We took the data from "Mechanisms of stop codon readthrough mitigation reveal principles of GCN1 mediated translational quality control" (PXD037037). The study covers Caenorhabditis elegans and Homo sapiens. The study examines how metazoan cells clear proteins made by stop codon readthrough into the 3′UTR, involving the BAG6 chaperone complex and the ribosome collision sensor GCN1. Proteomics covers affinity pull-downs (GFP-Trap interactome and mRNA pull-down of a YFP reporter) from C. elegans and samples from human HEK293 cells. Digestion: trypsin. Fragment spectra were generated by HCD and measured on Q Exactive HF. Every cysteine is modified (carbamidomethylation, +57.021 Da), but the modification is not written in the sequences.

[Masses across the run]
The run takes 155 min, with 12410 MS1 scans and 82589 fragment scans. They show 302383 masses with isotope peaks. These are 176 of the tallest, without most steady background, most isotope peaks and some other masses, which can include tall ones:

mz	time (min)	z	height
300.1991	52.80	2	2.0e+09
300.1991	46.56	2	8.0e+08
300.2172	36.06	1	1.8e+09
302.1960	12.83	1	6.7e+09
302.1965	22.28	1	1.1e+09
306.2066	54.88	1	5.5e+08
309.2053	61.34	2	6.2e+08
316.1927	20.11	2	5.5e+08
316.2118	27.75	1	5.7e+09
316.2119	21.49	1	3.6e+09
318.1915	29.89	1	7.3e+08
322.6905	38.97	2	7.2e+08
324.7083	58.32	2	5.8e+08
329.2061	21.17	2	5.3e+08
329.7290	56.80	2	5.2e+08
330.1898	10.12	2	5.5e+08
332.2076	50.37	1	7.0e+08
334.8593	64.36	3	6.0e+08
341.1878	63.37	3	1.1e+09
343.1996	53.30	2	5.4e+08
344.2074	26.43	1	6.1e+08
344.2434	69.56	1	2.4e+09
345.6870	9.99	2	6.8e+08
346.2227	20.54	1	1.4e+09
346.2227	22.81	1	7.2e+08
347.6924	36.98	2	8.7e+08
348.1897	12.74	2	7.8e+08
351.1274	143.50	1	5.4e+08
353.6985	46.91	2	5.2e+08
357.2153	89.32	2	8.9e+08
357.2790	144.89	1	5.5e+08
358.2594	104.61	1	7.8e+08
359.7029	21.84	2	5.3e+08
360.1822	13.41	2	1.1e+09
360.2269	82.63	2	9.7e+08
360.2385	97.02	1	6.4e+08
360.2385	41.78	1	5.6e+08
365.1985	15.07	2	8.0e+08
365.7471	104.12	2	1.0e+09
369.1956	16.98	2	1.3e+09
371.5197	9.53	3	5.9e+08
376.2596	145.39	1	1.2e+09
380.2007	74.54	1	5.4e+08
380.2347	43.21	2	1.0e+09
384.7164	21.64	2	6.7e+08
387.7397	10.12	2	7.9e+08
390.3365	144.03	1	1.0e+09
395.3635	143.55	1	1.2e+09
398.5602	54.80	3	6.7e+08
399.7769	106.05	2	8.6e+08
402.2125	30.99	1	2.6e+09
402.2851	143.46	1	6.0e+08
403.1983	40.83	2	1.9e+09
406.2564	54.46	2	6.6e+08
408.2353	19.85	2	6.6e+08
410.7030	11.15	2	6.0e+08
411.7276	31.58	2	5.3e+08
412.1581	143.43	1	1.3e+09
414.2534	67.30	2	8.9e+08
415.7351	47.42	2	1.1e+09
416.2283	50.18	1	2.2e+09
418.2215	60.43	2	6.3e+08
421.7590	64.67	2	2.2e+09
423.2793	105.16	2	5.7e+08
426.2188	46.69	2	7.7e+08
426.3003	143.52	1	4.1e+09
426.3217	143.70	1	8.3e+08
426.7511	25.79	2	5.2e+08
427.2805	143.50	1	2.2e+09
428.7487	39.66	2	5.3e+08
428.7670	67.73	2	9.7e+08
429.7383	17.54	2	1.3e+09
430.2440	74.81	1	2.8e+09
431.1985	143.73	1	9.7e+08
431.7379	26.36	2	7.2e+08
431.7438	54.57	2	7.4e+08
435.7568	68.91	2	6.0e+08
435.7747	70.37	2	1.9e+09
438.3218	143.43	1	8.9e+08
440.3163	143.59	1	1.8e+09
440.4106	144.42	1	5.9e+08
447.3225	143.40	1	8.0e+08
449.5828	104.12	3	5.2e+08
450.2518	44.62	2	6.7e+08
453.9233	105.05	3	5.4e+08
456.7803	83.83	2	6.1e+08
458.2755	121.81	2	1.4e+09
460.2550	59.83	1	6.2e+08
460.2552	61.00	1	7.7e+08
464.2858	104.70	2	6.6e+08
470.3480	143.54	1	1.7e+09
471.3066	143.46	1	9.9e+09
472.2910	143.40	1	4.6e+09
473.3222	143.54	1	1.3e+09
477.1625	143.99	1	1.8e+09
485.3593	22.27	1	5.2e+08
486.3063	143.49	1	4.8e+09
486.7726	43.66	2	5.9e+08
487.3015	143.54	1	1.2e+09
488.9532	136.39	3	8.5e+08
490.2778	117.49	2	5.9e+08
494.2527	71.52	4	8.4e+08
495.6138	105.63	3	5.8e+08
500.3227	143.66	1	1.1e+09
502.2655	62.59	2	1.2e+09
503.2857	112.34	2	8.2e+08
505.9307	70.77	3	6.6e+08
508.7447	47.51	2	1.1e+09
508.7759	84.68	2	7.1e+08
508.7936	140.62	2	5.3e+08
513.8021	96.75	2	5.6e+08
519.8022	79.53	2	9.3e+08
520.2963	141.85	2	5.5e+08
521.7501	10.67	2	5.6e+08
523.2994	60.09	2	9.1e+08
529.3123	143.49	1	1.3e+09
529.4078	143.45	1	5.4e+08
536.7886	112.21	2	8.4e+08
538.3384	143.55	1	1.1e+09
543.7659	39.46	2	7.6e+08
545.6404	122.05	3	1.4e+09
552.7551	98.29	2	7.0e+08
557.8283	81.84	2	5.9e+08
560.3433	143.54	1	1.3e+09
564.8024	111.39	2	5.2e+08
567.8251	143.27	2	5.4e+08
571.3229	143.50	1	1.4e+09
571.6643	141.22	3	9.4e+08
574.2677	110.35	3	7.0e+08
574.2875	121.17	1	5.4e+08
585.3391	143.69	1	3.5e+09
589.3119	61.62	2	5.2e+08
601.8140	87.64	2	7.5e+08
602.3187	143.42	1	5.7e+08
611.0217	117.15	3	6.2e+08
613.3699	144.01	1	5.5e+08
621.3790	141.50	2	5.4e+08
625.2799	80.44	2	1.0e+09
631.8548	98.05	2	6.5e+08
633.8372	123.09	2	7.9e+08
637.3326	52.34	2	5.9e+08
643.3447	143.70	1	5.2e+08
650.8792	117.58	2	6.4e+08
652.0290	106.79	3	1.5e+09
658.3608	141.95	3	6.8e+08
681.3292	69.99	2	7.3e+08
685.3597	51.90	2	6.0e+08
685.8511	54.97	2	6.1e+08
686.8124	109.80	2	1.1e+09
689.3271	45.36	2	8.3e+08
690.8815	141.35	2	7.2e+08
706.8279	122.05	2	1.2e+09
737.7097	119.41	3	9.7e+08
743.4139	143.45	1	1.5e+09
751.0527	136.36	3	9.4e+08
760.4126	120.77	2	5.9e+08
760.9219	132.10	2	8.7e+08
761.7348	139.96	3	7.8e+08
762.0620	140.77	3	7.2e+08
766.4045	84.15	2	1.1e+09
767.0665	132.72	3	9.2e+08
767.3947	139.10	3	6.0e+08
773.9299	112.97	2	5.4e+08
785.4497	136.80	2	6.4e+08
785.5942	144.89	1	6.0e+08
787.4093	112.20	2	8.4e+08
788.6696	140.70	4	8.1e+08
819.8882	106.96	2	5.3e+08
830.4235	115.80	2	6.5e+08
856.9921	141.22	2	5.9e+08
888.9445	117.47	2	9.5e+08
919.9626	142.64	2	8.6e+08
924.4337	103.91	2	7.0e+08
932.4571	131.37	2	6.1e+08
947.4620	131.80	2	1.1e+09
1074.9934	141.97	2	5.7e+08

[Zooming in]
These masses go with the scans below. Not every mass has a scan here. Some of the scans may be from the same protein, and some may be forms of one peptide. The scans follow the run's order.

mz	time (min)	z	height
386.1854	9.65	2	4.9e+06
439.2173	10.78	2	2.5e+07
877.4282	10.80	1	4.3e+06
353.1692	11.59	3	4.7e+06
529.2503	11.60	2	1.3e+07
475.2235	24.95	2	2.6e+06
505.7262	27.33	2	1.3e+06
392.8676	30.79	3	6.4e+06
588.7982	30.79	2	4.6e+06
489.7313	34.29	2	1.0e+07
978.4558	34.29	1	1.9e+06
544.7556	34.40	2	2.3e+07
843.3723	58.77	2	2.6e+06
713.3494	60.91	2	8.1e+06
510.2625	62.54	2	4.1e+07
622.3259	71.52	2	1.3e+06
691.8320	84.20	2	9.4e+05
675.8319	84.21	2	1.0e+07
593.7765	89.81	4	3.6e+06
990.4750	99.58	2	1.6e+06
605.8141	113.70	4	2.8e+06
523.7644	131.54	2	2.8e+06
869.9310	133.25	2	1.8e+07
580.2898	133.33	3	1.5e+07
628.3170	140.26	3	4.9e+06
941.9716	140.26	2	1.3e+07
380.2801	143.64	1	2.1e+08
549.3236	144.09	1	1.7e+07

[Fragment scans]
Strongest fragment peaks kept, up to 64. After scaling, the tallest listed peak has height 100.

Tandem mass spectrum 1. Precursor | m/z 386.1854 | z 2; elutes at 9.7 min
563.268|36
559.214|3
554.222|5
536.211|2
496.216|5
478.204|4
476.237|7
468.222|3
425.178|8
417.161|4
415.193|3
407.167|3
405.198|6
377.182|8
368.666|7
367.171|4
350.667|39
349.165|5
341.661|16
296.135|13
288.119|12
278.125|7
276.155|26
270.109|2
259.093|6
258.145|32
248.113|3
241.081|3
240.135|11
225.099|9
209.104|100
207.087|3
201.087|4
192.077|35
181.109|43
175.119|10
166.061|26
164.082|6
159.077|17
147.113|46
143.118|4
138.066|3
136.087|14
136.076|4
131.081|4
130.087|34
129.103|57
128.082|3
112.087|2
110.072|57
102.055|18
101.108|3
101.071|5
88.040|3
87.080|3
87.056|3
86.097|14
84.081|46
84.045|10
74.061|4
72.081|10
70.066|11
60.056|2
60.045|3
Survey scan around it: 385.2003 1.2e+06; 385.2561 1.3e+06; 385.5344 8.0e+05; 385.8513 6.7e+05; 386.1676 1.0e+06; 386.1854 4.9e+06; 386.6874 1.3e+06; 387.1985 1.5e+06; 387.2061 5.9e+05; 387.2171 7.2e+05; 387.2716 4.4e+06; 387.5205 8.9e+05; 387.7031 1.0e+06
Match: AHSAEEK - confident
Assignments: [(60.05, "imm(S)"), (84.05, "imm(E-18)"), (84.08, "imm(K-17)"), (101.11, "imm(K)"), (102.06, "imm(E)"), (110.07, "imm(H)"), (129.10, "y1-18"), (130.09, "y1-17"), (131.08, "internal SA-28"), (147.11, "y1"), (159.08, "internal SA"), (181.11, "a2"), (201.09, "internal AE"), (207.09, "internal HS-18"), (209.10, "b2"), (225.10, "internal HS"), (241.08, "internal EE-18"), (258.15, "y2-18"), (259.09, "internal EE"), (270.11, "internal SAE-18"), (276.16, "y2"), (278.13, "b3-18"), (288.12, "internal SAE"), (296.14, "b3"), (341.66, "y6-18^2+"), (349.17, "b4-18"), (350.67, "y6^2+"), (367.17, "b4"), (377.18, "prec-18^2+"), (405.20, "y3"), (417.16, "internal SAEE"), (425.18, "internal HSAE"), (468.22, "a5"), (476.24, "y4"), (478.20, "b5-18"), (496.22, "b5"), (563.27, "y5")]

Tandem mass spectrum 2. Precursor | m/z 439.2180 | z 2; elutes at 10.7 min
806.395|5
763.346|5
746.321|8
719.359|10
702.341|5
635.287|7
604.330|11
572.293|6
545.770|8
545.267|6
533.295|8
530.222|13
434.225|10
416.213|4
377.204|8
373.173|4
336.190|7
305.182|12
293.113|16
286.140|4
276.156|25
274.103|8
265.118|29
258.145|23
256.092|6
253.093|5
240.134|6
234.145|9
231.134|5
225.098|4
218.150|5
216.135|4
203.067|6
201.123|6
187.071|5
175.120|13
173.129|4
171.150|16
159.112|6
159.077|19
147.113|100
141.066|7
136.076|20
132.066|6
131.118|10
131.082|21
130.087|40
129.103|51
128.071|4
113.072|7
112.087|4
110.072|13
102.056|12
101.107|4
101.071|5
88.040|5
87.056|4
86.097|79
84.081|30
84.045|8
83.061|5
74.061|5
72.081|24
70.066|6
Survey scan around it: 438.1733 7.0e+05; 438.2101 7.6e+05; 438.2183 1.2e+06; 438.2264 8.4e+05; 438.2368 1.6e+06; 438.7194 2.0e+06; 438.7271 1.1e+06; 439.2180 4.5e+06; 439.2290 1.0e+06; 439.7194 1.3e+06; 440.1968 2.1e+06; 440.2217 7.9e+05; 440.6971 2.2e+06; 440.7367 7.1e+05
Match: ASDAVESAK - confident
Assignments: [(72.08, "imm(V)"), (84.05, "imm(E-18)"), (84.08, "imm(K-17)"), (88.04, "imm(D)"), (101.11, "imm(K)"), (102.06, "imm(E)"), (129.10, "y1-18"), (130.09, "y1-17"), (131.08, "a2"), (141.07, "b2-18"), (147.11, "y1"), (159.08, "b2"), (201.12, "y2-17"), (218.15, "y2"), (256.09, "b3-18"), (258.15, "y5-18^2+"), (274.10, "b3"), (286.14, "internal DAV"), (305.18, "y3"), (373.17, "internal SDAV"), (416.21, "y4-18"), (434.23, "y4"), (533.30, "y5"), (604.33, "y6"), (719.36, "y7"), (806.40, "y8")]

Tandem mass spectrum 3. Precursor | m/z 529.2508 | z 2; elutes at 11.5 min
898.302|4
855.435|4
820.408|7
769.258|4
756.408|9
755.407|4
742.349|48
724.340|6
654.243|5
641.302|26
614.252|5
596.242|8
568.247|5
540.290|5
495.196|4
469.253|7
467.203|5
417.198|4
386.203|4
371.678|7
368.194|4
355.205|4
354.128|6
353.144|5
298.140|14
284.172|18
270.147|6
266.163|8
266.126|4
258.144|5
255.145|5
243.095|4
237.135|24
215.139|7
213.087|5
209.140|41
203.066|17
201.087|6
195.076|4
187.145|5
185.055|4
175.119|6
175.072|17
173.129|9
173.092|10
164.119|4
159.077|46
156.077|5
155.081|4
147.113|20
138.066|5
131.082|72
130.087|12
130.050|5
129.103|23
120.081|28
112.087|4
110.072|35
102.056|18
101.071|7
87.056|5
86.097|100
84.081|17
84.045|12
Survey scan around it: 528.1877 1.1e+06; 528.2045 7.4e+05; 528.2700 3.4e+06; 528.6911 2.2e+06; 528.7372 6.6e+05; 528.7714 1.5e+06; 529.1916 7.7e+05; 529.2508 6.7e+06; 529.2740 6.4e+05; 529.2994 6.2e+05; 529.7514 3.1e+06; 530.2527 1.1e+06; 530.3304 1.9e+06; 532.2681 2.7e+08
Match: DSITGDNAHK - confident
Assignments: [(84.08, "imm(K-17)"), (86.10, "imm(L/I)"), (87.06, "imm(N)"), (110.07, "imm(H)"), (129.10, "y1-18"), (130.09, "y1-17"), (131.08, "internal TG-28"), (147.11, "y1"), (159.08, "internal TG"), (175.07, "a2"), (185.06, "b2-18"), (187.15, "internal IT-28"), (203.07, "b2"), (215.14, "internal IT"), (266.16, "y2-18"), (284.17, "y2"), (298.14, "b3-18"), (355.21, "y3"), (371.68, "y7^2+"), (417.20, "b4"), (469.25, "y4"), (641.30, "y6"), (724.34, "y7-18"), (742.35, "y7"), (855.44, "y8")]

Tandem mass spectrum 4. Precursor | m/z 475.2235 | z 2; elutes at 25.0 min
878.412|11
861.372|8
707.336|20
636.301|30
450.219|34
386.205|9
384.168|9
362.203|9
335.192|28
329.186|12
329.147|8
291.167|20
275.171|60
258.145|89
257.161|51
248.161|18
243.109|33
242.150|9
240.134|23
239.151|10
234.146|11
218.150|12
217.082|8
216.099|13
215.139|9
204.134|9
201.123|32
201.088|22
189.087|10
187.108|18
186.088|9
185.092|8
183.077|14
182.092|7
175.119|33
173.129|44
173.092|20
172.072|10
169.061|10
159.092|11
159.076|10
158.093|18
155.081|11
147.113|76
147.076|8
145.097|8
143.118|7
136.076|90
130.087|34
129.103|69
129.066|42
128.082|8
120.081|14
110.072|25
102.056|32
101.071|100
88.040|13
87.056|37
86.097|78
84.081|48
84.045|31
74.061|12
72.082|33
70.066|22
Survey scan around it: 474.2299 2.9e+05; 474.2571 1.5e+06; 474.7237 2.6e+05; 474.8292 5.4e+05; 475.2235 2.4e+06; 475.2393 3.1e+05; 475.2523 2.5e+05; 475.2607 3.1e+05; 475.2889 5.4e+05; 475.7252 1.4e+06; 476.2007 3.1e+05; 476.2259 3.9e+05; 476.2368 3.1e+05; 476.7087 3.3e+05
Match: AGNAWDSTK - confident
Assignments: [(74.06, "imm(T)"), (84.08, "imm(K-17)"), (87.06, "imm(N)"), (88.04, "imm(D)"), (101.07, "a2"), (129.07, "b2"), (129.10, "y1-18"), (130.09, "y1-17"), (147.11, "y1"), (159.09, "imm(W)"), (243.11, "b3"), (248.16, "y2"), (335.19, "y3"), (450.22, "y4"), (636.30, "y5"), (707.34, "y6"), (861.37, "y8-17"), (878.41, "y8")]

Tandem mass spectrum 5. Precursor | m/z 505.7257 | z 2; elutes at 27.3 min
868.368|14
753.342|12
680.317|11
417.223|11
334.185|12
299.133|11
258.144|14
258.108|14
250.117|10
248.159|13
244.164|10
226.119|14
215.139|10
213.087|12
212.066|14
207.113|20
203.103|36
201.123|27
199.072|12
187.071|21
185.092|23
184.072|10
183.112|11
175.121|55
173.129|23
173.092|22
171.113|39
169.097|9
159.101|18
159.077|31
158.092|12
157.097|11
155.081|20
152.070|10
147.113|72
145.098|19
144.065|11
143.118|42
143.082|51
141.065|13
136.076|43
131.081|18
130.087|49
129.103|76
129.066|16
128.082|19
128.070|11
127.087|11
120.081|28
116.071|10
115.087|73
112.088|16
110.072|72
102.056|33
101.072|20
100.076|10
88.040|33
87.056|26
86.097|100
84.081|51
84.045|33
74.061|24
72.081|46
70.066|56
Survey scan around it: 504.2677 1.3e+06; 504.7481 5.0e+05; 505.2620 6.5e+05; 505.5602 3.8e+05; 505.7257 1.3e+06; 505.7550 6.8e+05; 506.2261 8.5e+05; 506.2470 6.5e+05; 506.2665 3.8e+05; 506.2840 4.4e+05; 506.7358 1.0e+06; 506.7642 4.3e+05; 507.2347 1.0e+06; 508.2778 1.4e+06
Match: AADAW(diox)DTTK - fairly confident
Assignments: [(74.06, "imm(T)"), (84.08, "imm(K-17)"), (88.04, "imm(D)"), (115.09, "a2"), (129.10, "y1-18"), (130.09, "y1-17"), (143.08, "b2"), (147.11, "y1"), (248.16, "y2"), (258.11, "b3"), (753.34, "y6"), (868.37, "y7")]

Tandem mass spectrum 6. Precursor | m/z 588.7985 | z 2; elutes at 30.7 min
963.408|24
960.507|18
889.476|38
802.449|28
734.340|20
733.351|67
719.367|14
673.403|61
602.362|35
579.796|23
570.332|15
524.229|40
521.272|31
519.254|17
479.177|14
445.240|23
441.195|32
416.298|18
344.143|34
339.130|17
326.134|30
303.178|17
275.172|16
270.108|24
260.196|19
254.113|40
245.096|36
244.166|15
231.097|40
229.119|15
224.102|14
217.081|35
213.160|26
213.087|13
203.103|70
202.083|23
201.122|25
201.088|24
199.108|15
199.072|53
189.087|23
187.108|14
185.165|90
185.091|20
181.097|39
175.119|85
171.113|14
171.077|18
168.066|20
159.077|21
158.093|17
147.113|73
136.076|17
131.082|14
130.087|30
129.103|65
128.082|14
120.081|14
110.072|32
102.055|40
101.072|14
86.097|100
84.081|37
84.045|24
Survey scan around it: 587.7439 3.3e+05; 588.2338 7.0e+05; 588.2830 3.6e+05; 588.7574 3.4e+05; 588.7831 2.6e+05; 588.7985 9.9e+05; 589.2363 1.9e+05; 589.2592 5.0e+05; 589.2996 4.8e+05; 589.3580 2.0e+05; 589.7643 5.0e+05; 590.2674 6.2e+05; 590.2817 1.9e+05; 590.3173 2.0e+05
Match: ESASEAADRLK - confident
Assignments: [(84.05, "imm(E-18)"), (84.08, "imm(K-17)"), (86.10, "imm(L/I)"), (102.06, "a1"), (129.10, "y1-18"), (130.09, "y1-17"), (147.11, "y1"), (189.09, "a2"), (199.07, "b2-18"), (217.08, "b2"), (260.20, "y2"), (270.11, "b3-18"), (416.30, "y3"), (445.24, "y8^2+"), (579.80, "prec-18^2+"), (602.36, "y5"), (673.40, "y6"), (802.45, "y7"), (889.48, "y8"), (960.51, "y9")]

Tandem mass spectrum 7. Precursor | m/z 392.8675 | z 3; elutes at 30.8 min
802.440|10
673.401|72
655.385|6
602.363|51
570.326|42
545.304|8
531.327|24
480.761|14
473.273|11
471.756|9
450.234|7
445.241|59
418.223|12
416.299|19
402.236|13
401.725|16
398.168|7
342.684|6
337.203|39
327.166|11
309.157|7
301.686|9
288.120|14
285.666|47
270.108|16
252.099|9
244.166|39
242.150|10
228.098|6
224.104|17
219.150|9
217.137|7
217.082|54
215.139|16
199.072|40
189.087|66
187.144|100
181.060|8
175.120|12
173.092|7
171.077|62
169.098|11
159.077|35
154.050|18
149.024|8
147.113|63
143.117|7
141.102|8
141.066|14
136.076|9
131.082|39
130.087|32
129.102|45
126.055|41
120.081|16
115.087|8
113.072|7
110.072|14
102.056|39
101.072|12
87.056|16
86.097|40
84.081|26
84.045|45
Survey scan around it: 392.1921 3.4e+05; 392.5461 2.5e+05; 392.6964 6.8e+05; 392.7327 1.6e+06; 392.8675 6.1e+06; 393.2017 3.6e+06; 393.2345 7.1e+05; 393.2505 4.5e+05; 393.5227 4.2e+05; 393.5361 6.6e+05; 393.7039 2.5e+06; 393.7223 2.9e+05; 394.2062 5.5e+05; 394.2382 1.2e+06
The same neutral mass as scan 6, at another charge and at about the same time. The peaks in common include that scan's b2, y1, y3, y5, y6, y7 and y8^2+.
Match: ESASEAADRLK - confident
Assignments: [(84.05, "imm(E-18)"), (84.08, "imm(K-17)"), (86.10, "imm(L/I)"), (102.06, "a1"), (129.10, "y1-18"), (130.09, "y1-17"), (131.08, "internal SA-28"), (141.07, "internal SA-18"), (147.11, "y1"), (159.08, "internal SA"), (189.09, "a2"), (199.07, "b2-18"), (217.08, "b2"), (270.11, "b3-18"), (288.12, "b3"), (301.69, "y5^2+"), (337.20, "y6^2+"), (401.73, "y7^2+"), (416.30, "y3"), (445.24, "y8^2+"), (471.76, "y9-18^2+"), (480.76, "y9^2+"), (531.33, "y4"), (602.36, "y5"), (655.39, "y6-18"), (673.40, "y6"), (802.44, "y7")]

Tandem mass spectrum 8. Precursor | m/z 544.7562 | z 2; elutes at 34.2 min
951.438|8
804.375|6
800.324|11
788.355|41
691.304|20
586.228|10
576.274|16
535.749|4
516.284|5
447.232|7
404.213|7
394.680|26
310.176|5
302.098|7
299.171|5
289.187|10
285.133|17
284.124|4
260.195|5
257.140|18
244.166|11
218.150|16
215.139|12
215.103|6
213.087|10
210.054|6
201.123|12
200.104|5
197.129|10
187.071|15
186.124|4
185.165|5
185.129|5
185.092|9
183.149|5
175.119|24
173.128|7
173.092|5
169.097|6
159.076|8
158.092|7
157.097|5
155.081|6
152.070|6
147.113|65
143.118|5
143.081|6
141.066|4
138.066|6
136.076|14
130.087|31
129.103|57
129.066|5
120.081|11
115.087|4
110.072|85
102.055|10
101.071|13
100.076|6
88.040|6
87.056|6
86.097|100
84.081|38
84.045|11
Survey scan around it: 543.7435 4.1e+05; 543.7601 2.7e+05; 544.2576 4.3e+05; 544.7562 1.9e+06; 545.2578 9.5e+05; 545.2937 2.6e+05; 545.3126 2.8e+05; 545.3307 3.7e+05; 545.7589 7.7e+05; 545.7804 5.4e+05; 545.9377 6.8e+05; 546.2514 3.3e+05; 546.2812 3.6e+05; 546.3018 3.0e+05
Match: HFDDAVDAAK - confident
Assignments: [(84.08, "imm(K-17)"), (88.04, "imm(D)"), (110.07, "imm(H)"), (120.08, "imm(F)"), (129.10, "y1-18"), (130.09, "y1-17"), (147.11, "y1"), (201.12, "y2-17"), (218.15, "y2"), (257.14, "a2"), (285.13, "b2"), (289.19, "y3"), (302.10, "internal DDA"), (404.21, "y4"), (535.75, "prec-18^2+"), (586.23, "b5"), (800.32, "b7"), (804.38, "y8"), (951.44, "y9")]

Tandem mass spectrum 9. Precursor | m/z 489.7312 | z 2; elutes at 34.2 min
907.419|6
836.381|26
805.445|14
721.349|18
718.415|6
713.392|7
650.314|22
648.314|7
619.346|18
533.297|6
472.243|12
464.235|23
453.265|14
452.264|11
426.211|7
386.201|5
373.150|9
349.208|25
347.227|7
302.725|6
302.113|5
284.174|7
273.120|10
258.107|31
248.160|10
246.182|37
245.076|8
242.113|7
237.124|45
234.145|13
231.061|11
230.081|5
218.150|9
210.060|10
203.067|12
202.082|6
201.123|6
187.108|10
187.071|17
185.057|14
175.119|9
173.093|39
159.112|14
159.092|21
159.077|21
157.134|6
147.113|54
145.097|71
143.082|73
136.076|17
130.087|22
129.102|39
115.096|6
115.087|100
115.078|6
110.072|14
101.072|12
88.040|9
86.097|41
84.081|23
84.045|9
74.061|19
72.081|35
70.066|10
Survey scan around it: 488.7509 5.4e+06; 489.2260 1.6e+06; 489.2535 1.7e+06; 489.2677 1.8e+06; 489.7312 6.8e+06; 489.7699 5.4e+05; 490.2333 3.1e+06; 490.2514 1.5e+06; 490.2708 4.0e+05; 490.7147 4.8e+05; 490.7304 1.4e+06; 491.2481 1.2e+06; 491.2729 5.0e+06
Compared with scan 5, the neutral mass is about 31.99 Da lighter. Shared peaks include that scan's b2, b3, y1 and y2. Moved by the same mass: that scan's y6 to 721.35, y7 to 836.38.
Match: AADAWDTTK - confident
Assignments: [(74.06, "imm(T)"), (84.08, "imm(K-17)"), (88.04, "imm(D)"), (115.09, "a2"), (129.10, "y1-18"), (130.09, "y1-17"), (143.08, "b2"), (147.11, "y1"), (159.09, "imm(W)"), (248.16, "y2"), (258.11, "b3"), (349.21, "y3"), (373.15, "internal DAW"), (464.24, "y4"), (650.31, "y5"), (721.35, "y6"), (836.38, "y7"), (907.42, "y8")]

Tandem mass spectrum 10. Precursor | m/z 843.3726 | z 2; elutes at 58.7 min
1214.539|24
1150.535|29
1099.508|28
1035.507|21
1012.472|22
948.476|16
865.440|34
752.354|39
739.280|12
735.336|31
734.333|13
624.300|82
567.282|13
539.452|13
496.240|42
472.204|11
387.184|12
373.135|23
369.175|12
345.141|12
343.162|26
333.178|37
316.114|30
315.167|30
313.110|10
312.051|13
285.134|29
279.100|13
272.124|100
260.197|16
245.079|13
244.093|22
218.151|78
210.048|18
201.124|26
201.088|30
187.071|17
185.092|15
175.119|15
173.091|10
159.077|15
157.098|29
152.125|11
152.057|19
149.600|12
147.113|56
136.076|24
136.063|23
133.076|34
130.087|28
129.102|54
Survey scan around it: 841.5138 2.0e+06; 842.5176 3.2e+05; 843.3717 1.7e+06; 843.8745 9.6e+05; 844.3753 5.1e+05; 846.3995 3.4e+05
Match: VGDAEDSM(ox)IQGAYDAK - confident
Assignments: [(129.10, "a2"), (130.09, "y1-17"), (136.08, "imm(Y)"), (147.11, "y1"), (157.10, "b2"), (159.08, "internal DA-28"), (173.09, "internal AE-28"), (187.07, "internal DA"), (201.09, "internal AE"), (201.12, "y2-17"), (218.15, "y2"), (244.09, "internal GDA"), (245.08, "internal ED"), (272.12, "b3"), (279.10, "internal YD"), (315.17, "y3-18"), (316.11, "internal DAE"), (333.18, "y3"), (343.16, "b4"), (373.14, "internal GDAE"), (472.20, "b5"), (496.24, "y4"), (567.28, "y5"), (624.30, "y6"), (735.34, "y7-17"), (752.35, "y7"), (865.44, "y8"), (948.48, "y9-64"), (1012.47, "y9"), (1035.51, "y10-64"), (1099.51, "y10"), (1150.54, "y11-64"), (1214.54, "y11")]

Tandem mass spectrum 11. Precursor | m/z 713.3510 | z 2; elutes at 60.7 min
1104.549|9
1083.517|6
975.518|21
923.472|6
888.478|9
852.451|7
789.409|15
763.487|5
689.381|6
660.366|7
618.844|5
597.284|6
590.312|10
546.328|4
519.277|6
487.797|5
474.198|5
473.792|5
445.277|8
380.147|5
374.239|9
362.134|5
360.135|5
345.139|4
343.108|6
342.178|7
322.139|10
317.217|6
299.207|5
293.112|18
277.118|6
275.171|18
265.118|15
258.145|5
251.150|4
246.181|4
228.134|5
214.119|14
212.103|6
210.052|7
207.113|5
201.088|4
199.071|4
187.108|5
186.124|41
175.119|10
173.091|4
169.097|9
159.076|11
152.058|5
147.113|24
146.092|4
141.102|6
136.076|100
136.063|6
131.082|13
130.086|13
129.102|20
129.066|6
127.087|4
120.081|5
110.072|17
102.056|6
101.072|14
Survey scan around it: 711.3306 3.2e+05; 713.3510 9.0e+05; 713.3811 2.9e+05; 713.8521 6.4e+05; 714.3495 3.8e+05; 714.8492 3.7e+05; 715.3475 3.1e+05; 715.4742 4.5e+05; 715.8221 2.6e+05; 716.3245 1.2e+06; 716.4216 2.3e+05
Match: SAYESVENTAVGAK - confident
Assignments: [(101.07, "internal GA-28"), (102.06, "imm(E)"), (129.07, "internal GA"), (129.10, "y1-18"), (130.09, "y1-17"), (131.08, "a2"), (136.08, "imm(Y)"), (147.11, "y1"), (159.08, "b2"), (169.10, "internal SV-18"), (173.09, "internal TA"), (187.11, "internal SV"), (228.13, "internal AVG"), (258.15, "y3-17"), (265.12, "internal YE-28"), (275.17, "y3"), (293.11, "internal YE"), (322.14, "b3"), (345.14, "internal ENT"), (362.13, "internal YES-18"), (374.24, "y4"), (380.15, "internal YES"), (445.28, "y5"), (546.33, "y6"), (660.37, "y7"), (789.41, "y8"), (888.48, "y9"), (975.52, "y10"), (1104.55, "y11")]

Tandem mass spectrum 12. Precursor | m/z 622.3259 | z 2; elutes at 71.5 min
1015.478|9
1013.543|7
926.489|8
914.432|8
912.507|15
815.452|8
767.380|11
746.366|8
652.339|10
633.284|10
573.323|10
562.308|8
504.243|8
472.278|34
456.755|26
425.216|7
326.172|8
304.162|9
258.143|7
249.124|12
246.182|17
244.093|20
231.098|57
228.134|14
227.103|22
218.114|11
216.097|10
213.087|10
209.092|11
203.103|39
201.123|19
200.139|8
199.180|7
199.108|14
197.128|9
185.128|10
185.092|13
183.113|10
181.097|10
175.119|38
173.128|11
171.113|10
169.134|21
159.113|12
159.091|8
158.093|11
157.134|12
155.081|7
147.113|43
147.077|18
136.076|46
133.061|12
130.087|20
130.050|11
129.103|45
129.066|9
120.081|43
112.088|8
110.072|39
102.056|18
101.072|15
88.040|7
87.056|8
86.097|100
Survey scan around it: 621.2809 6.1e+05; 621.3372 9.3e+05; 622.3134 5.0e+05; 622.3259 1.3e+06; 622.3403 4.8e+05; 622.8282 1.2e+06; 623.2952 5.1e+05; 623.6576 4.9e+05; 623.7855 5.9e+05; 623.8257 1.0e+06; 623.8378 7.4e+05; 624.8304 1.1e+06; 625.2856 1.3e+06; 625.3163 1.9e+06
Match: TETPELTPEVK - confident
Assignments: [(86.10, "imm(L/I)"), (102.06, "imm(E)"), (129.10, "y1-18"), (130.09, "y1-17"), (147.11, "y1"), (203.10, "a2"), (213.09, "b2-18"), (231.10, "b2"), (246.18, "y2"), (326.17, "internal PEV"), (456.76, "y8^2+"), (472.28, "y4"), (573.32, "y5"), (815.45, "y7"), (912.51, "y8"), (1013.54, "y9")]

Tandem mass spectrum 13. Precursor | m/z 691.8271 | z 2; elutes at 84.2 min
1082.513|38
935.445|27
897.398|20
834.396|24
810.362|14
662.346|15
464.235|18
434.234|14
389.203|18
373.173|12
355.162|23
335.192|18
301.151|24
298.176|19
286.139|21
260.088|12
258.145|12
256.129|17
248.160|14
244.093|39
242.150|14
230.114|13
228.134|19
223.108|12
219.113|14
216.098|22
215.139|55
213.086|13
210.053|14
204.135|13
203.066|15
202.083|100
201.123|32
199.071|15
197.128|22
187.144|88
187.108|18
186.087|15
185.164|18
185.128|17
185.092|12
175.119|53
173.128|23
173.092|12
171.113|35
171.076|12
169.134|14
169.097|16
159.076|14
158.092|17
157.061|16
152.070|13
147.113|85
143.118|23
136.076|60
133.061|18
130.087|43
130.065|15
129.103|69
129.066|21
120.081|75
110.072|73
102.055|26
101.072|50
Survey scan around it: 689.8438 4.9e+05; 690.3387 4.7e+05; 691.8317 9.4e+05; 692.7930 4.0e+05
Match: IGDSISGAW(diox)ESTK - fairly confident
Assignments: [(102.06, "imm(E)"), (129.10, "y1-18"), (130.09, "y1-17"), (143.12, "a2"), (147.11, "y1"), (171.11, "b2"), (248.16, "y2"), (258.15, "a3"), (286.14, "b3"), (335.19, "y3"), (355.16, "b4-18"), (373.17, "b4"), (464.24, "y4"), (810.36, "y7"), (897.40, "y8")]

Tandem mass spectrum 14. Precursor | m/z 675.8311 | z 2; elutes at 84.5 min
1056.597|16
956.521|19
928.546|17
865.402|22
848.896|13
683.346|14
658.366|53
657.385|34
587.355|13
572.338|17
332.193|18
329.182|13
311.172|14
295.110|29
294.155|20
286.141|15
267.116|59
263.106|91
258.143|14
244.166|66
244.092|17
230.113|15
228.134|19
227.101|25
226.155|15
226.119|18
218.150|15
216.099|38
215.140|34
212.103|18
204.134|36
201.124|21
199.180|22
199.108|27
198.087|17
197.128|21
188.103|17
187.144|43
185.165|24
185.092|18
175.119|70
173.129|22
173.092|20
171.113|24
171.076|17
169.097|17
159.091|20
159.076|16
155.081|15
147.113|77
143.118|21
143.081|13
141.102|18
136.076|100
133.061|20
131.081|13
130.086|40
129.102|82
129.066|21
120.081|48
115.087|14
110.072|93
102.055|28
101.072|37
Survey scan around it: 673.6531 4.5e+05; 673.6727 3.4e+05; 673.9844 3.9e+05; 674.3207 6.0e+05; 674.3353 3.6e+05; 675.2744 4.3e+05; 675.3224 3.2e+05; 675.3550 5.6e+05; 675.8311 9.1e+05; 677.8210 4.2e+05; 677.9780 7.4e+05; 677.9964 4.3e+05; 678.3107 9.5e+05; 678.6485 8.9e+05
Against scan 13, the neutral mass is about 31.99 Da lighter. The peaks in common include scan 13's b2, b3 and y1. Moved by the same mass: scan 13's y8 to 865.40.
Match: IGDSISGAWESTK - fairly confident
Assignments: [(102.06, "imm(E)"), (129.10, "y1-18"), (130.09, "y1-17"), (143.12, "a2"), (147.11, "y1"), (159.09, "imm(W)"), (171.11, "b2"), (258.14, "a3"), (286.14, "b3"), (683.35, "b8-18"), (865.40, "y8")]

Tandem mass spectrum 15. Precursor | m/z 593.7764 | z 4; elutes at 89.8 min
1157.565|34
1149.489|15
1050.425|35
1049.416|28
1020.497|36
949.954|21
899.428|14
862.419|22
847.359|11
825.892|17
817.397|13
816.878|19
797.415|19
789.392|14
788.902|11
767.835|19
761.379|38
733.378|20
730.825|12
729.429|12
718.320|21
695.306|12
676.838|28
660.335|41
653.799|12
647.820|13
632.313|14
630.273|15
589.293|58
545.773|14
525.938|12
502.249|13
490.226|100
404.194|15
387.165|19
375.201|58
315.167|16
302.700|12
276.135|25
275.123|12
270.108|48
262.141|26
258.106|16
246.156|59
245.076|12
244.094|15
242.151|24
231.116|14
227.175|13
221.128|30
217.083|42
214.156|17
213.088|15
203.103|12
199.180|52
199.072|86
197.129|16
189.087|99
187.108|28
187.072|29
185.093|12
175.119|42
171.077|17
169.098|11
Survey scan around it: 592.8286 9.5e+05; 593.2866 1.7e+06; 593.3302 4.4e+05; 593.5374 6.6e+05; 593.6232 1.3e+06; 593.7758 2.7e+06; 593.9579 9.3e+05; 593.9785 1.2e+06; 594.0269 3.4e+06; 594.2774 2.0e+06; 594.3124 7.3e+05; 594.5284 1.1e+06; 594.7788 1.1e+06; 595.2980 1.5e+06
Match: DTAGETFENIHHSATTAVDEAR - confident
Assignments: [(175.12, "y1"), (185.09, "internal TT-18"), (187.07, "internal GE"), (189.09, "a2"), (199.07, "b2-18"), (203.10, "internal TT"), (217.08, "b2"), (244.09, "internal EN"), (245.08, "internal DE"), (246.16, "y2"), (258.11, "internal AGE"), (270.11, "b3-18"), (275.12, "internal HH"), (375.20, "y3"), (490.23, "y4"), (502.25, "internal NIHH"), (589.29, "y5"), (647.82, "y12^2+"), (660.34, "y6"), (761.38, "y7"), (816.88, "y15-18^2+"), (825.89, "y15^2+"), (862.42, "y8"), (899.43, "y16^2+"), (949.95, "y17^2+"), (1020.50, "y10"), (1157.57, "y11")]
Another precursor seems to contribute: ILQFQVSDESEMSHK/3 at m/z 593.29, with b2 227.18, y6 718.32, b6 729.43, y7 847.36, y9 1049.42

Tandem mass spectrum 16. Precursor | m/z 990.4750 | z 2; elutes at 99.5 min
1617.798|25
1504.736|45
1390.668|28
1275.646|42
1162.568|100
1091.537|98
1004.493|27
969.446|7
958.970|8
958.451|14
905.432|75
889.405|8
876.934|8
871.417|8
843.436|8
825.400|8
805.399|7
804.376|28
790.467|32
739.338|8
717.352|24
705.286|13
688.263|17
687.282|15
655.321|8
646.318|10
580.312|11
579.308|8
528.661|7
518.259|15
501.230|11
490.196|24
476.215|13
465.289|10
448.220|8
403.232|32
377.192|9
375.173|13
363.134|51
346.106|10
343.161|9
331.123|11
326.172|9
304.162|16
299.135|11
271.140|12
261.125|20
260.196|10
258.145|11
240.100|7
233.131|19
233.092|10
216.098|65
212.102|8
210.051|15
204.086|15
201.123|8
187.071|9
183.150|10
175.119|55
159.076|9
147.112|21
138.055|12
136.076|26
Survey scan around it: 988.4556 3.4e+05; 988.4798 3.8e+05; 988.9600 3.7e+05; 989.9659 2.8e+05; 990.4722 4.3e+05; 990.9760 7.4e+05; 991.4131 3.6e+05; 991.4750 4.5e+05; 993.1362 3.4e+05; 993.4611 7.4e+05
Match: SQM(ox)LNDLASVTSAQDVER - confident
Assignments: [(159.08, "internal AS"), (175.12, "y1"), (201.12, "internal VT"), (216.10, "b2"), (233.13, "internal M(ox)L-28"), (258.15, "internal ASV"), (261.13, "internal M(ox)L"), (299.14, "b3-64"), (304.16, "y2"), (343.16, "internal LND"), (346.11, "b3-17"), (363.13, "b3"), (403.23, "y3"), (448.22, "a4"), (476.22, "b4"), (490.20, "internal M(ox)LND"), (501.23, "y4-17"), (518.26, "y4"), (646.32, "y5"), (687.28, "b6-18"), (688.26, "b6-17"), (705.29, "b6"), (717.35, "y6"), (804.38, "y7"), (889.41, "b8"), (905.43, "y8"), (1004.49, "y9"), (1091.54, "y10"), (1162.57, "y11"), (1275.65, "y12"), (1390.67, "y13"), (1504.74, "y14"), (1617.80, "y15")]

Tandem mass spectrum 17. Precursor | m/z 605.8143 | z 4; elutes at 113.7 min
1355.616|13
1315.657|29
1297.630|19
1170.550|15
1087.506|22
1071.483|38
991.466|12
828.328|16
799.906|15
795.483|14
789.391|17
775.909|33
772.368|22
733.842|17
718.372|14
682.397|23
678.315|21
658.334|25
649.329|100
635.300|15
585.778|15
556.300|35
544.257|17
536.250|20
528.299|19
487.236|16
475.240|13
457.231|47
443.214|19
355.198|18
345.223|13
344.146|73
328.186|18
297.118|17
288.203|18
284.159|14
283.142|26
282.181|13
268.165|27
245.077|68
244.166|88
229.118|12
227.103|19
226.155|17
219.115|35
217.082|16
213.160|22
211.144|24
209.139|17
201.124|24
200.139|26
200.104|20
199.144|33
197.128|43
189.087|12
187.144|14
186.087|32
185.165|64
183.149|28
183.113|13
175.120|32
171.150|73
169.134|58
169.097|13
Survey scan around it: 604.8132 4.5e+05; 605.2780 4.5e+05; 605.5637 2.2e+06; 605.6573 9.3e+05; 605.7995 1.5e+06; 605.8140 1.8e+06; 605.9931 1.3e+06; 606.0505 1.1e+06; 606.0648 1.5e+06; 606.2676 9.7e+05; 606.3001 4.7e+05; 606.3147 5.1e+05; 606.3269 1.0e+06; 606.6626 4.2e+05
Match: LVDEVIPVAQGQVGNQHFDEPK isolated at M+1 - fairly confident
Assignments: [(185.17, "a2"), (213.16, "b2"), (226.16, "y2-18"), (244.17, "y2"), (268.17, "internal PVA"), (328.19, "b3"), (344.15, "internal VDE"), (355.20, "y3-18"), (443.21, "internal VDEV"), (457.23, "b4"), (528.30, "a5"), (536.25, "y9^2+"), (556.30, "b5"), (585.78, "y10^2+"), (635.30, "y5"), (678.32, "y12^2+"), (733.84, "y13-17^2+"), (772.37, "y6"), (1071.48, "y9"), (1170.55, "y10"), (1355.62, "y12")]

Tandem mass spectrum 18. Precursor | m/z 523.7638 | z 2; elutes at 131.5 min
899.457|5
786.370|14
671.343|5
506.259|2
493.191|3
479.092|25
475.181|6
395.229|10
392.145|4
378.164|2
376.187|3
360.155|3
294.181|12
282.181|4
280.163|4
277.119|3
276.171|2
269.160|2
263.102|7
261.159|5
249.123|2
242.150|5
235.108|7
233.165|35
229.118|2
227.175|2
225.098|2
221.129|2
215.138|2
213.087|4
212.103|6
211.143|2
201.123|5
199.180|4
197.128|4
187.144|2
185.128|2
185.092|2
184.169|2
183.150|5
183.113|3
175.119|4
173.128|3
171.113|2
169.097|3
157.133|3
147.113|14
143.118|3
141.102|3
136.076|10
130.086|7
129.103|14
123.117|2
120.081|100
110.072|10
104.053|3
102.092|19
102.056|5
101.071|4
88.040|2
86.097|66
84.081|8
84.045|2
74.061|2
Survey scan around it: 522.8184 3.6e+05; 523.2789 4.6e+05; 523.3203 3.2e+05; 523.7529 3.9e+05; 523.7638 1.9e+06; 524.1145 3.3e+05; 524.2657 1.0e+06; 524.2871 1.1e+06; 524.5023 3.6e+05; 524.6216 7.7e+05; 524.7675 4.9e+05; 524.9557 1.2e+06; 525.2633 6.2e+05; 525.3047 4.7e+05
Match: FLDFETFK - fairly confident
Assignments: [(74.06, "imm(T)"), (84.05, "imm(E-18)"), (84.08, "imm(K-17)"), (86.10, "imm(L/I)"), (88.04, "imm(D)"), (102.06, "imm(E)"), (120.08, "imm(F)"), (129.10, "y1-18"), (130.09, "y1-17"), (147.11, "y1"), (201.12, "internal LD-28"), (221.13, "internal TF-28"), (229.12, "internal LD"), (233.17, "a2"), (235.11, "internal DF-28"), (249.12, "internal TF"), (261.16, "b2"), (263.10, "internal DF"), (276.17, "y2-18"), (277.12, "internal FE"), (294.18, "y2"), (360.16, "internal FET-18"), (376.19, "b3"), (378.16, "internal FET"), (392.15, "internal DFE"), (395.23, "y3"), (493.19, "internal DFET"), (506.26, "y4-18"), (671.34, "y5"), (786.37, "y6"), (899.46, "y7")]

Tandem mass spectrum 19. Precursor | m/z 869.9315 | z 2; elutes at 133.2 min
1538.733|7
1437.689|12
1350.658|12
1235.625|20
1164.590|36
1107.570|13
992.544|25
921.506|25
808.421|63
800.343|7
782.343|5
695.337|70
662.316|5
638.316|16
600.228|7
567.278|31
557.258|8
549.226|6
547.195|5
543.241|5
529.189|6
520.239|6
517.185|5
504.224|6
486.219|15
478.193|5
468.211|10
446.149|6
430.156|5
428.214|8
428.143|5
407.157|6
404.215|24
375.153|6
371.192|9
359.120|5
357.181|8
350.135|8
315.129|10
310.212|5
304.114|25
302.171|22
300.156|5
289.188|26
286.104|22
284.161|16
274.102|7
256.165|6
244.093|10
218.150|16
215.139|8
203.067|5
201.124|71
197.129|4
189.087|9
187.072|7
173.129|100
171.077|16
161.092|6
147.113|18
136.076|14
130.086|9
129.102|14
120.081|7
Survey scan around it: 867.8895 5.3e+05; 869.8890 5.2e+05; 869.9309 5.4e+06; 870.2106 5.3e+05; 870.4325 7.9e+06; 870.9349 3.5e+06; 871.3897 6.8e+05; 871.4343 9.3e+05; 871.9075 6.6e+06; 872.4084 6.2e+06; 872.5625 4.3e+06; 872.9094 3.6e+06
Match: SLTSDAGDAILGAYDAAK - confident
Assignments: [(129.10, "y1-18"), (130.09, "y1-17"), (136.08, "imm(Y)"), (147.11, "y1"), (161.09, "internal TS-28"), (171.08, "internal TS-18"), (173.13, "a2"), (187.07, "internal DA"), (189.09, "internal TS"), (197.13, "internal LT-18"), (201.12, "b2"), (203.07, "internal SD"), (215.14, "internal LT"), (218.15, "y2"), (244.09, "internal DAG"), (274.10, "internal SDA"), (284.16, "b3-18"), (286.10, "internal TSD-18"), (289.19, "y3"), (300.16, "internal DAI"), (302.17, "b3"), (304.11, "internal TSD"), (315.13, "internal AGDA"), (350.14, "internal AYD"), (359.12, "internal DAGD"), (371.19, "b4-18"), (375.15, "internal TSDA"), (404.22, "y4"), (407.16, "internal GAYD"), (486.22, "b5-18"), (557.26, "b6-18"), (567.28, "y5"), (638.32, "y6"), (695.34, "y7"), (800.34, "b9-18"), (808.42, "y8"), (921.51, "y9"), (992.54, "y10"), (1107.57, "y11"), (1164.59, "y12"), (1235.63, "y13"), (1350.66, "y14"), (1437.69, "y15"), (1538.73, "y16")]

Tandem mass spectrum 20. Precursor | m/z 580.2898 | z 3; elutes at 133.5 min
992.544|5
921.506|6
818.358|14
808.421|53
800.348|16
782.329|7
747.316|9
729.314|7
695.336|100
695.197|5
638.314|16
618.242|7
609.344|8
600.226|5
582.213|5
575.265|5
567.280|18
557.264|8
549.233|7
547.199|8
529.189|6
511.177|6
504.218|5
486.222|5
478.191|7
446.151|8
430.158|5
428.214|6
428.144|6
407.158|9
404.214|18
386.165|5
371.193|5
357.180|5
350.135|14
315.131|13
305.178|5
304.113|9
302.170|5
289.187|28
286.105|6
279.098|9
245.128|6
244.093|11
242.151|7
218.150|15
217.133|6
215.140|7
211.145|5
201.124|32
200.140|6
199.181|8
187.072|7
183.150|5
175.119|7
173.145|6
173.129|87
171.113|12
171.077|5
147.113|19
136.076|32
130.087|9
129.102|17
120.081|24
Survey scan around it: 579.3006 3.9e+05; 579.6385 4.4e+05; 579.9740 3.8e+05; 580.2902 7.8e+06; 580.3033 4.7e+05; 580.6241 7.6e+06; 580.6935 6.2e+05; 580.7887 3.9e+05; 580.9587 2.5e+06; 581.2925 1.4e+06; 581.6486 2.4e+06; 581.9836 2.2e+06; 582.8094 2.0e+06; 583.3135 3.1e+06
The same neutral mass as scan 19, in a different charge state and at about the same time. Shared peaks include that scan's y3, y4, y5, y6, y7, y8, y9 and y10.
Match: SLTSDAGDAILGAYDAAK - confident
Assignments: [(129.10, "y1-18"), (130.09, "y1-17"), (136.08, "imm(Y)"), (147.11, "y1"), (171.11, "internal LG"), (173.13, "a2"), (187.07, "internal DA"), (200.14, "y2-18"), (201.12, "b2"), (215.14, "internal LT"), (218.15, "y2"), (242.15, "internal LGA"), (244.09, "internal DAG"), (279.10, "internal YD"), (286.11, "internal TSD-18"), (289.19, "y3"), (302.17, "b3"), (304.11, "internal TSD"), (315.13, "internal AGDA"), (350.14, "internal AYD"), (357.18, "internal GDAI"), (371.19, "b4-18"), (404.21, "y4"), (407.16, "internal GAYD"), (486.22, "b5-18"), (567.28, "y5"), (575.27, "b6"), (638.31, "y6"), (695.34, "y7"), (747.32, "b8"), (800.35, "b9-18"), (808.42, "y8"), (818.36, "b9"), (921.51, "y9"), (992.54, "y10")]

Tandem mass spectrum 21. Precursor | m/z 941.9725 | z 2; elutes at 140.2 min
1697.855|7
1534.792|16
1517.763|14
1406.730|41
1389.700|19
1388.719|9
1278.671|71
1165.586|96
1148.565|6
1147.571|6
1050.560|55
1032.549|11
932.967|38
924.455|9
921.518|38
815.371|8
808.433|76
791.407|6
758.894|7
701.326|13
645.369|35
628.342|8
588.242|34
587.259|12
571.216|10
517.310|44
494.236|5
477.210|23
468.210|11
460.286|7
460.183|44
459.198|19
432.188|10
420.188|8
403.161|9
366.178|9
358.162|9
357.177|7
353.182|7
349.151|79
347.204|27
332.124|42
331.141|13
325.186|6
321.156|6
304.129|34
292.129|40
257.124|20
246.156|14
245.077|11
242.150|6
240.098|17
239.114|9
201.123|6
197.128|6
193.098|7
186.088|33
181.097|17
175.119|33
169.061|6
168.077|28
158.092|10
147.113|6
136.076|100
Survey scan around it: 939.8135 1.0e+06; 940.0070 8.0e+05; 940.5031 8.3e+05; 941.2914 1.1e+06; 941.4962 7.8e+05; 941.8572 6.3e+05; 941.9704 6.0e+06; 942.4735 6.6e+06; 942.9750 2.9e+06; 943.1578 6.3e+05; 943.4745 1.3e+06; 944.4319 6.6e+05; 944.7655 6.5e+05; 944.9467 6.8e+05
Match: QGYQQLDEIYQGLTAR - confident
Assignments: [(136.08, "imm(Y)"), (158.09, "a2"), (168.08, "b2-18"), (169.06, "b2-17"), (175.12, "y1"), (186.09, "b2"), (242.15, "internal QL"), (245.08, "internal DE"), (246.16, "y2"), (257.12, "internal QQ"), (292.13, "internal YQ"), (321.16, "a3"), (331.14, "b3-18"), (332.12, "b3-17"), (347.20, "y3"), (349.15, "b3"), (357.18, "internal QLD"), (358.16, "internal LDE"), (420.19, "internal YQQ"), (459.20, "b4-18"), (460.18, "b4-17"), (460.29, "y4"), (477.21, "b4"), (517.31, "y5"), (587.26, "b5-18"), (588.24, "b5-17"), (628.34, "y6-17"), (645.37, "y6"), (701.33, "b6-17"), (758.89, "y13-18^2+"), (791.41, "y7-17"), (808.43, "y7"), (815.37, "b7-18"), (921.52, "y8"), (932.97, "prec-18^2+"), (1032.55, "y9-18"), (1050.56, "y9"), (1147.57, "y10-18"), (1148.57, "y10-17"), (1165.59, "y10"), (1278.67, "y11"), (1388.72, "y12-18"), (1389.70, "y12-17"), (1406.73, "y12"), (1517.76, "y13-17"), (1534.79, "y13"), (1697.86, "y14")]

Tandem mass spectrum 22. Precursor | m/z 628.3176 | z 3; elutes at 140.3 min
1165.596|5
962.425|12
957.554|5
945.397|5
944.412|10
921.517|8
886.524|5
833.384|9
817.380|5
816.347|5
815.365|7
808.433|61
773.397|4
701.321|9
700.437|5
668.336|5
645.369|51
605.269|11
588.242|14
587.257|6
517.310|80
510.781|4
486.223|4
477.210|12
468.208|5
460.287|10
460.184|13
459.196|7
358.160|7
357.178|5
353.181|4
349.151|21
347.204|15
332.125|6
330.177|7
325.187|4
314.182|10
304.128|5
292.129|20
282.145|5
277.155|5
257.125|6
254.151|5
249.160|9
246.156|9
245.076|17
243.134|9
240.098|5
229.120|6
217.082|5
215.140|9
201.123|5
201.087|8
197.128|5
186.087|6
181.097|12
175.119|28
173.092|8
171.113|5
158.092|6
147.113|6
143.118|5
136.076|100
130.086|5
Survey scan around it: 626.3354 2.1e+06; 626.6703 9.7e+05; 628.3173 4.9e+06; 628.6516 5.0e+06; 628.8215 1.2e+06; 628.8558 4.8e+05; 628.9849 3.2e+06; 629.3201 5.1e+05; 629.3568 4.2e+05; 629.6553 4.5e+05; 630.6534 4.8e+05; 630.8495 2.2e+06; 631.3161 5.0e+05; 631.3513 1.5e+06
Same neutral mass as scan 21, in a different charge state and at about the same time. Shared peaks include scan 21's y2, y3, y4, y5, y6, y7, y8 and y10.
Match: QGYQQLDEIYQGLTAR - confident
Assignments: [(136.08, "imm(Y)"), (143.12, "internal GL-28"), (158.09, "a2"), (171.11, "internal GL"), (173.09, "internal TA"), (175.12, "y1"), (186.09, "b2"), (197.13, "internal LT-18"), (201.12, "internal LD-28"), (215.14, "internal LT"), (217.08, "internal DE-28"), (229.12, "internal LD"), (243.13, "internal EI"), (245.08, "internal DE"), (246.16, "y2"), (249.16, "internal IY-28"), (257.13, "internal QQ"), (277.16, "internal IY"), (292.13, "internal YQ"), (314.18, "y6-18^2+"), (330.18, "y3-17"), (332.13, "b3-17"), (347.20, "y3"), (349.15, "b3"), (357.18, "internal QLD"), (358.16, "internal LDE"), (459.20, "b4-18"), (460.18, "b4-17"), (460.29, "y4"), (477.21, "b4"), (486.22, "internal QLDE"), (517.31, "y5"), (587.26, "b5-18"), (588.24, "b5-17"), (605.27, "b5"), (645.37, "y6"), (701.32, "b6-17"), (808.43, "y7"), (815.37, "b7-18"), (816.35, "b7-17"), (833.38, "b7"), (921.52, "y8"), (944.41, "b8-18"), (945.40, "b8-17"), (962.43, "b8"), (1165.60, "y10")]

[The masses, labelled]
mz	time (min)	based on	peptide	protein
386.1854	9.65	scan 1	AHSAEEK	lea-1
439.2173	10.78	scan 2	ASDAVESAK	lea-1
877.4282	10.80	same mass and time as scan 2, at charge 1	ASDAVESAK	lea-1
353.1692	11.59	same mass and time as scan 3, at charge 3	DSITGDNAHK	lea-1
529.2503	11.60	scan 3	DSITGDNAHK	lea-1
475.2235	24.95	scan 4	AGNAWDSTK	lea-1
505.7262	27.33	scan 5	AADAW(diox)DTTK	lea-1
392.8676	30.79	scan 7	ESASEAADRLK	lea-1
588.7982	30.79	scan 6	ESASEAADRLK	lea-1
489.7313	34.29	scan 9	AADAWDTTK	lea-1
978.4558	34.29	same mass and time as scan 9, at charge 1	AADAWDTTK	lea-1
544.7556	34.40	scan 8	HFDDAVDAAK	lea-1
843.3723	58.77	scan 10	VGDAEDSM(ox)IQGAYDAK	lea-1
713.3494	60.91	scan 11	SAYESVENTAVGAK	lea-1
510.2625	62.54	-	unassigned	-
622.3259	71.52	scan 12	TETPELTPEVK	trm-2a
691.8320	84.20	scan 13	IGDSISGAW(diox)ESTK	lea-1
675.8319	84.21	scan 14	IGDSISGAWESTK	lea-1
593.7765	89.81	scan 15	DTAGETFENIHHSATTAVDEAR	lea-1
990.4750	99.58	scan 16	SQM(ox)LNDLASVTSAQDVER	sqv-4
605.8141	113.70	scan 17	LVDEVIPVAQGQVGNQHFDEPK isolated at M+1	lea-1
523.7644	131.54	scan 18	FLDFETFK	trm-2a
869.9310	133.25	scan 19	SLTSDAGDAILGAYDAAK	lea-1
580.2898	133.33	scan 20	SLTSDAGDAILGAYDAAK	lea-1
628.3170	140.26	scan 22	QGYQQLDEIYQGLTAR	lys-8
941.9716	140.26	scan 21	QGYQQLDEIYQGLTAR	lys-8
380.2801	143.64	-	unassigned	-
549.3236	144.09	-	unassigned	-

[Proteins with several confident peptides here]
- Scans 1, 2, 3, 4, 5, 6, 7, 8, 9, 10, 11, 13, 14, 15, 17, 19 and 20: 13 peptides of Plant Late Embryo Abundant (LEA) related (lea-1, H2FLL1). These scans cover residues 32-53, 101-114, 157-172, 195-204, 218-228, 507-519, 602-610, 726-734, 860-869, 899-916, 1097-1105, 1142-1163 and 1192-1198 of its 1397 residues.
- Scans 12 and 18: 2 peptides of tRNA (uracil(54)-C(5))-methyltransferase (trm-2a, Q9N5L0). These scans cover residues 9-19 and 298-305 of its 603 residues.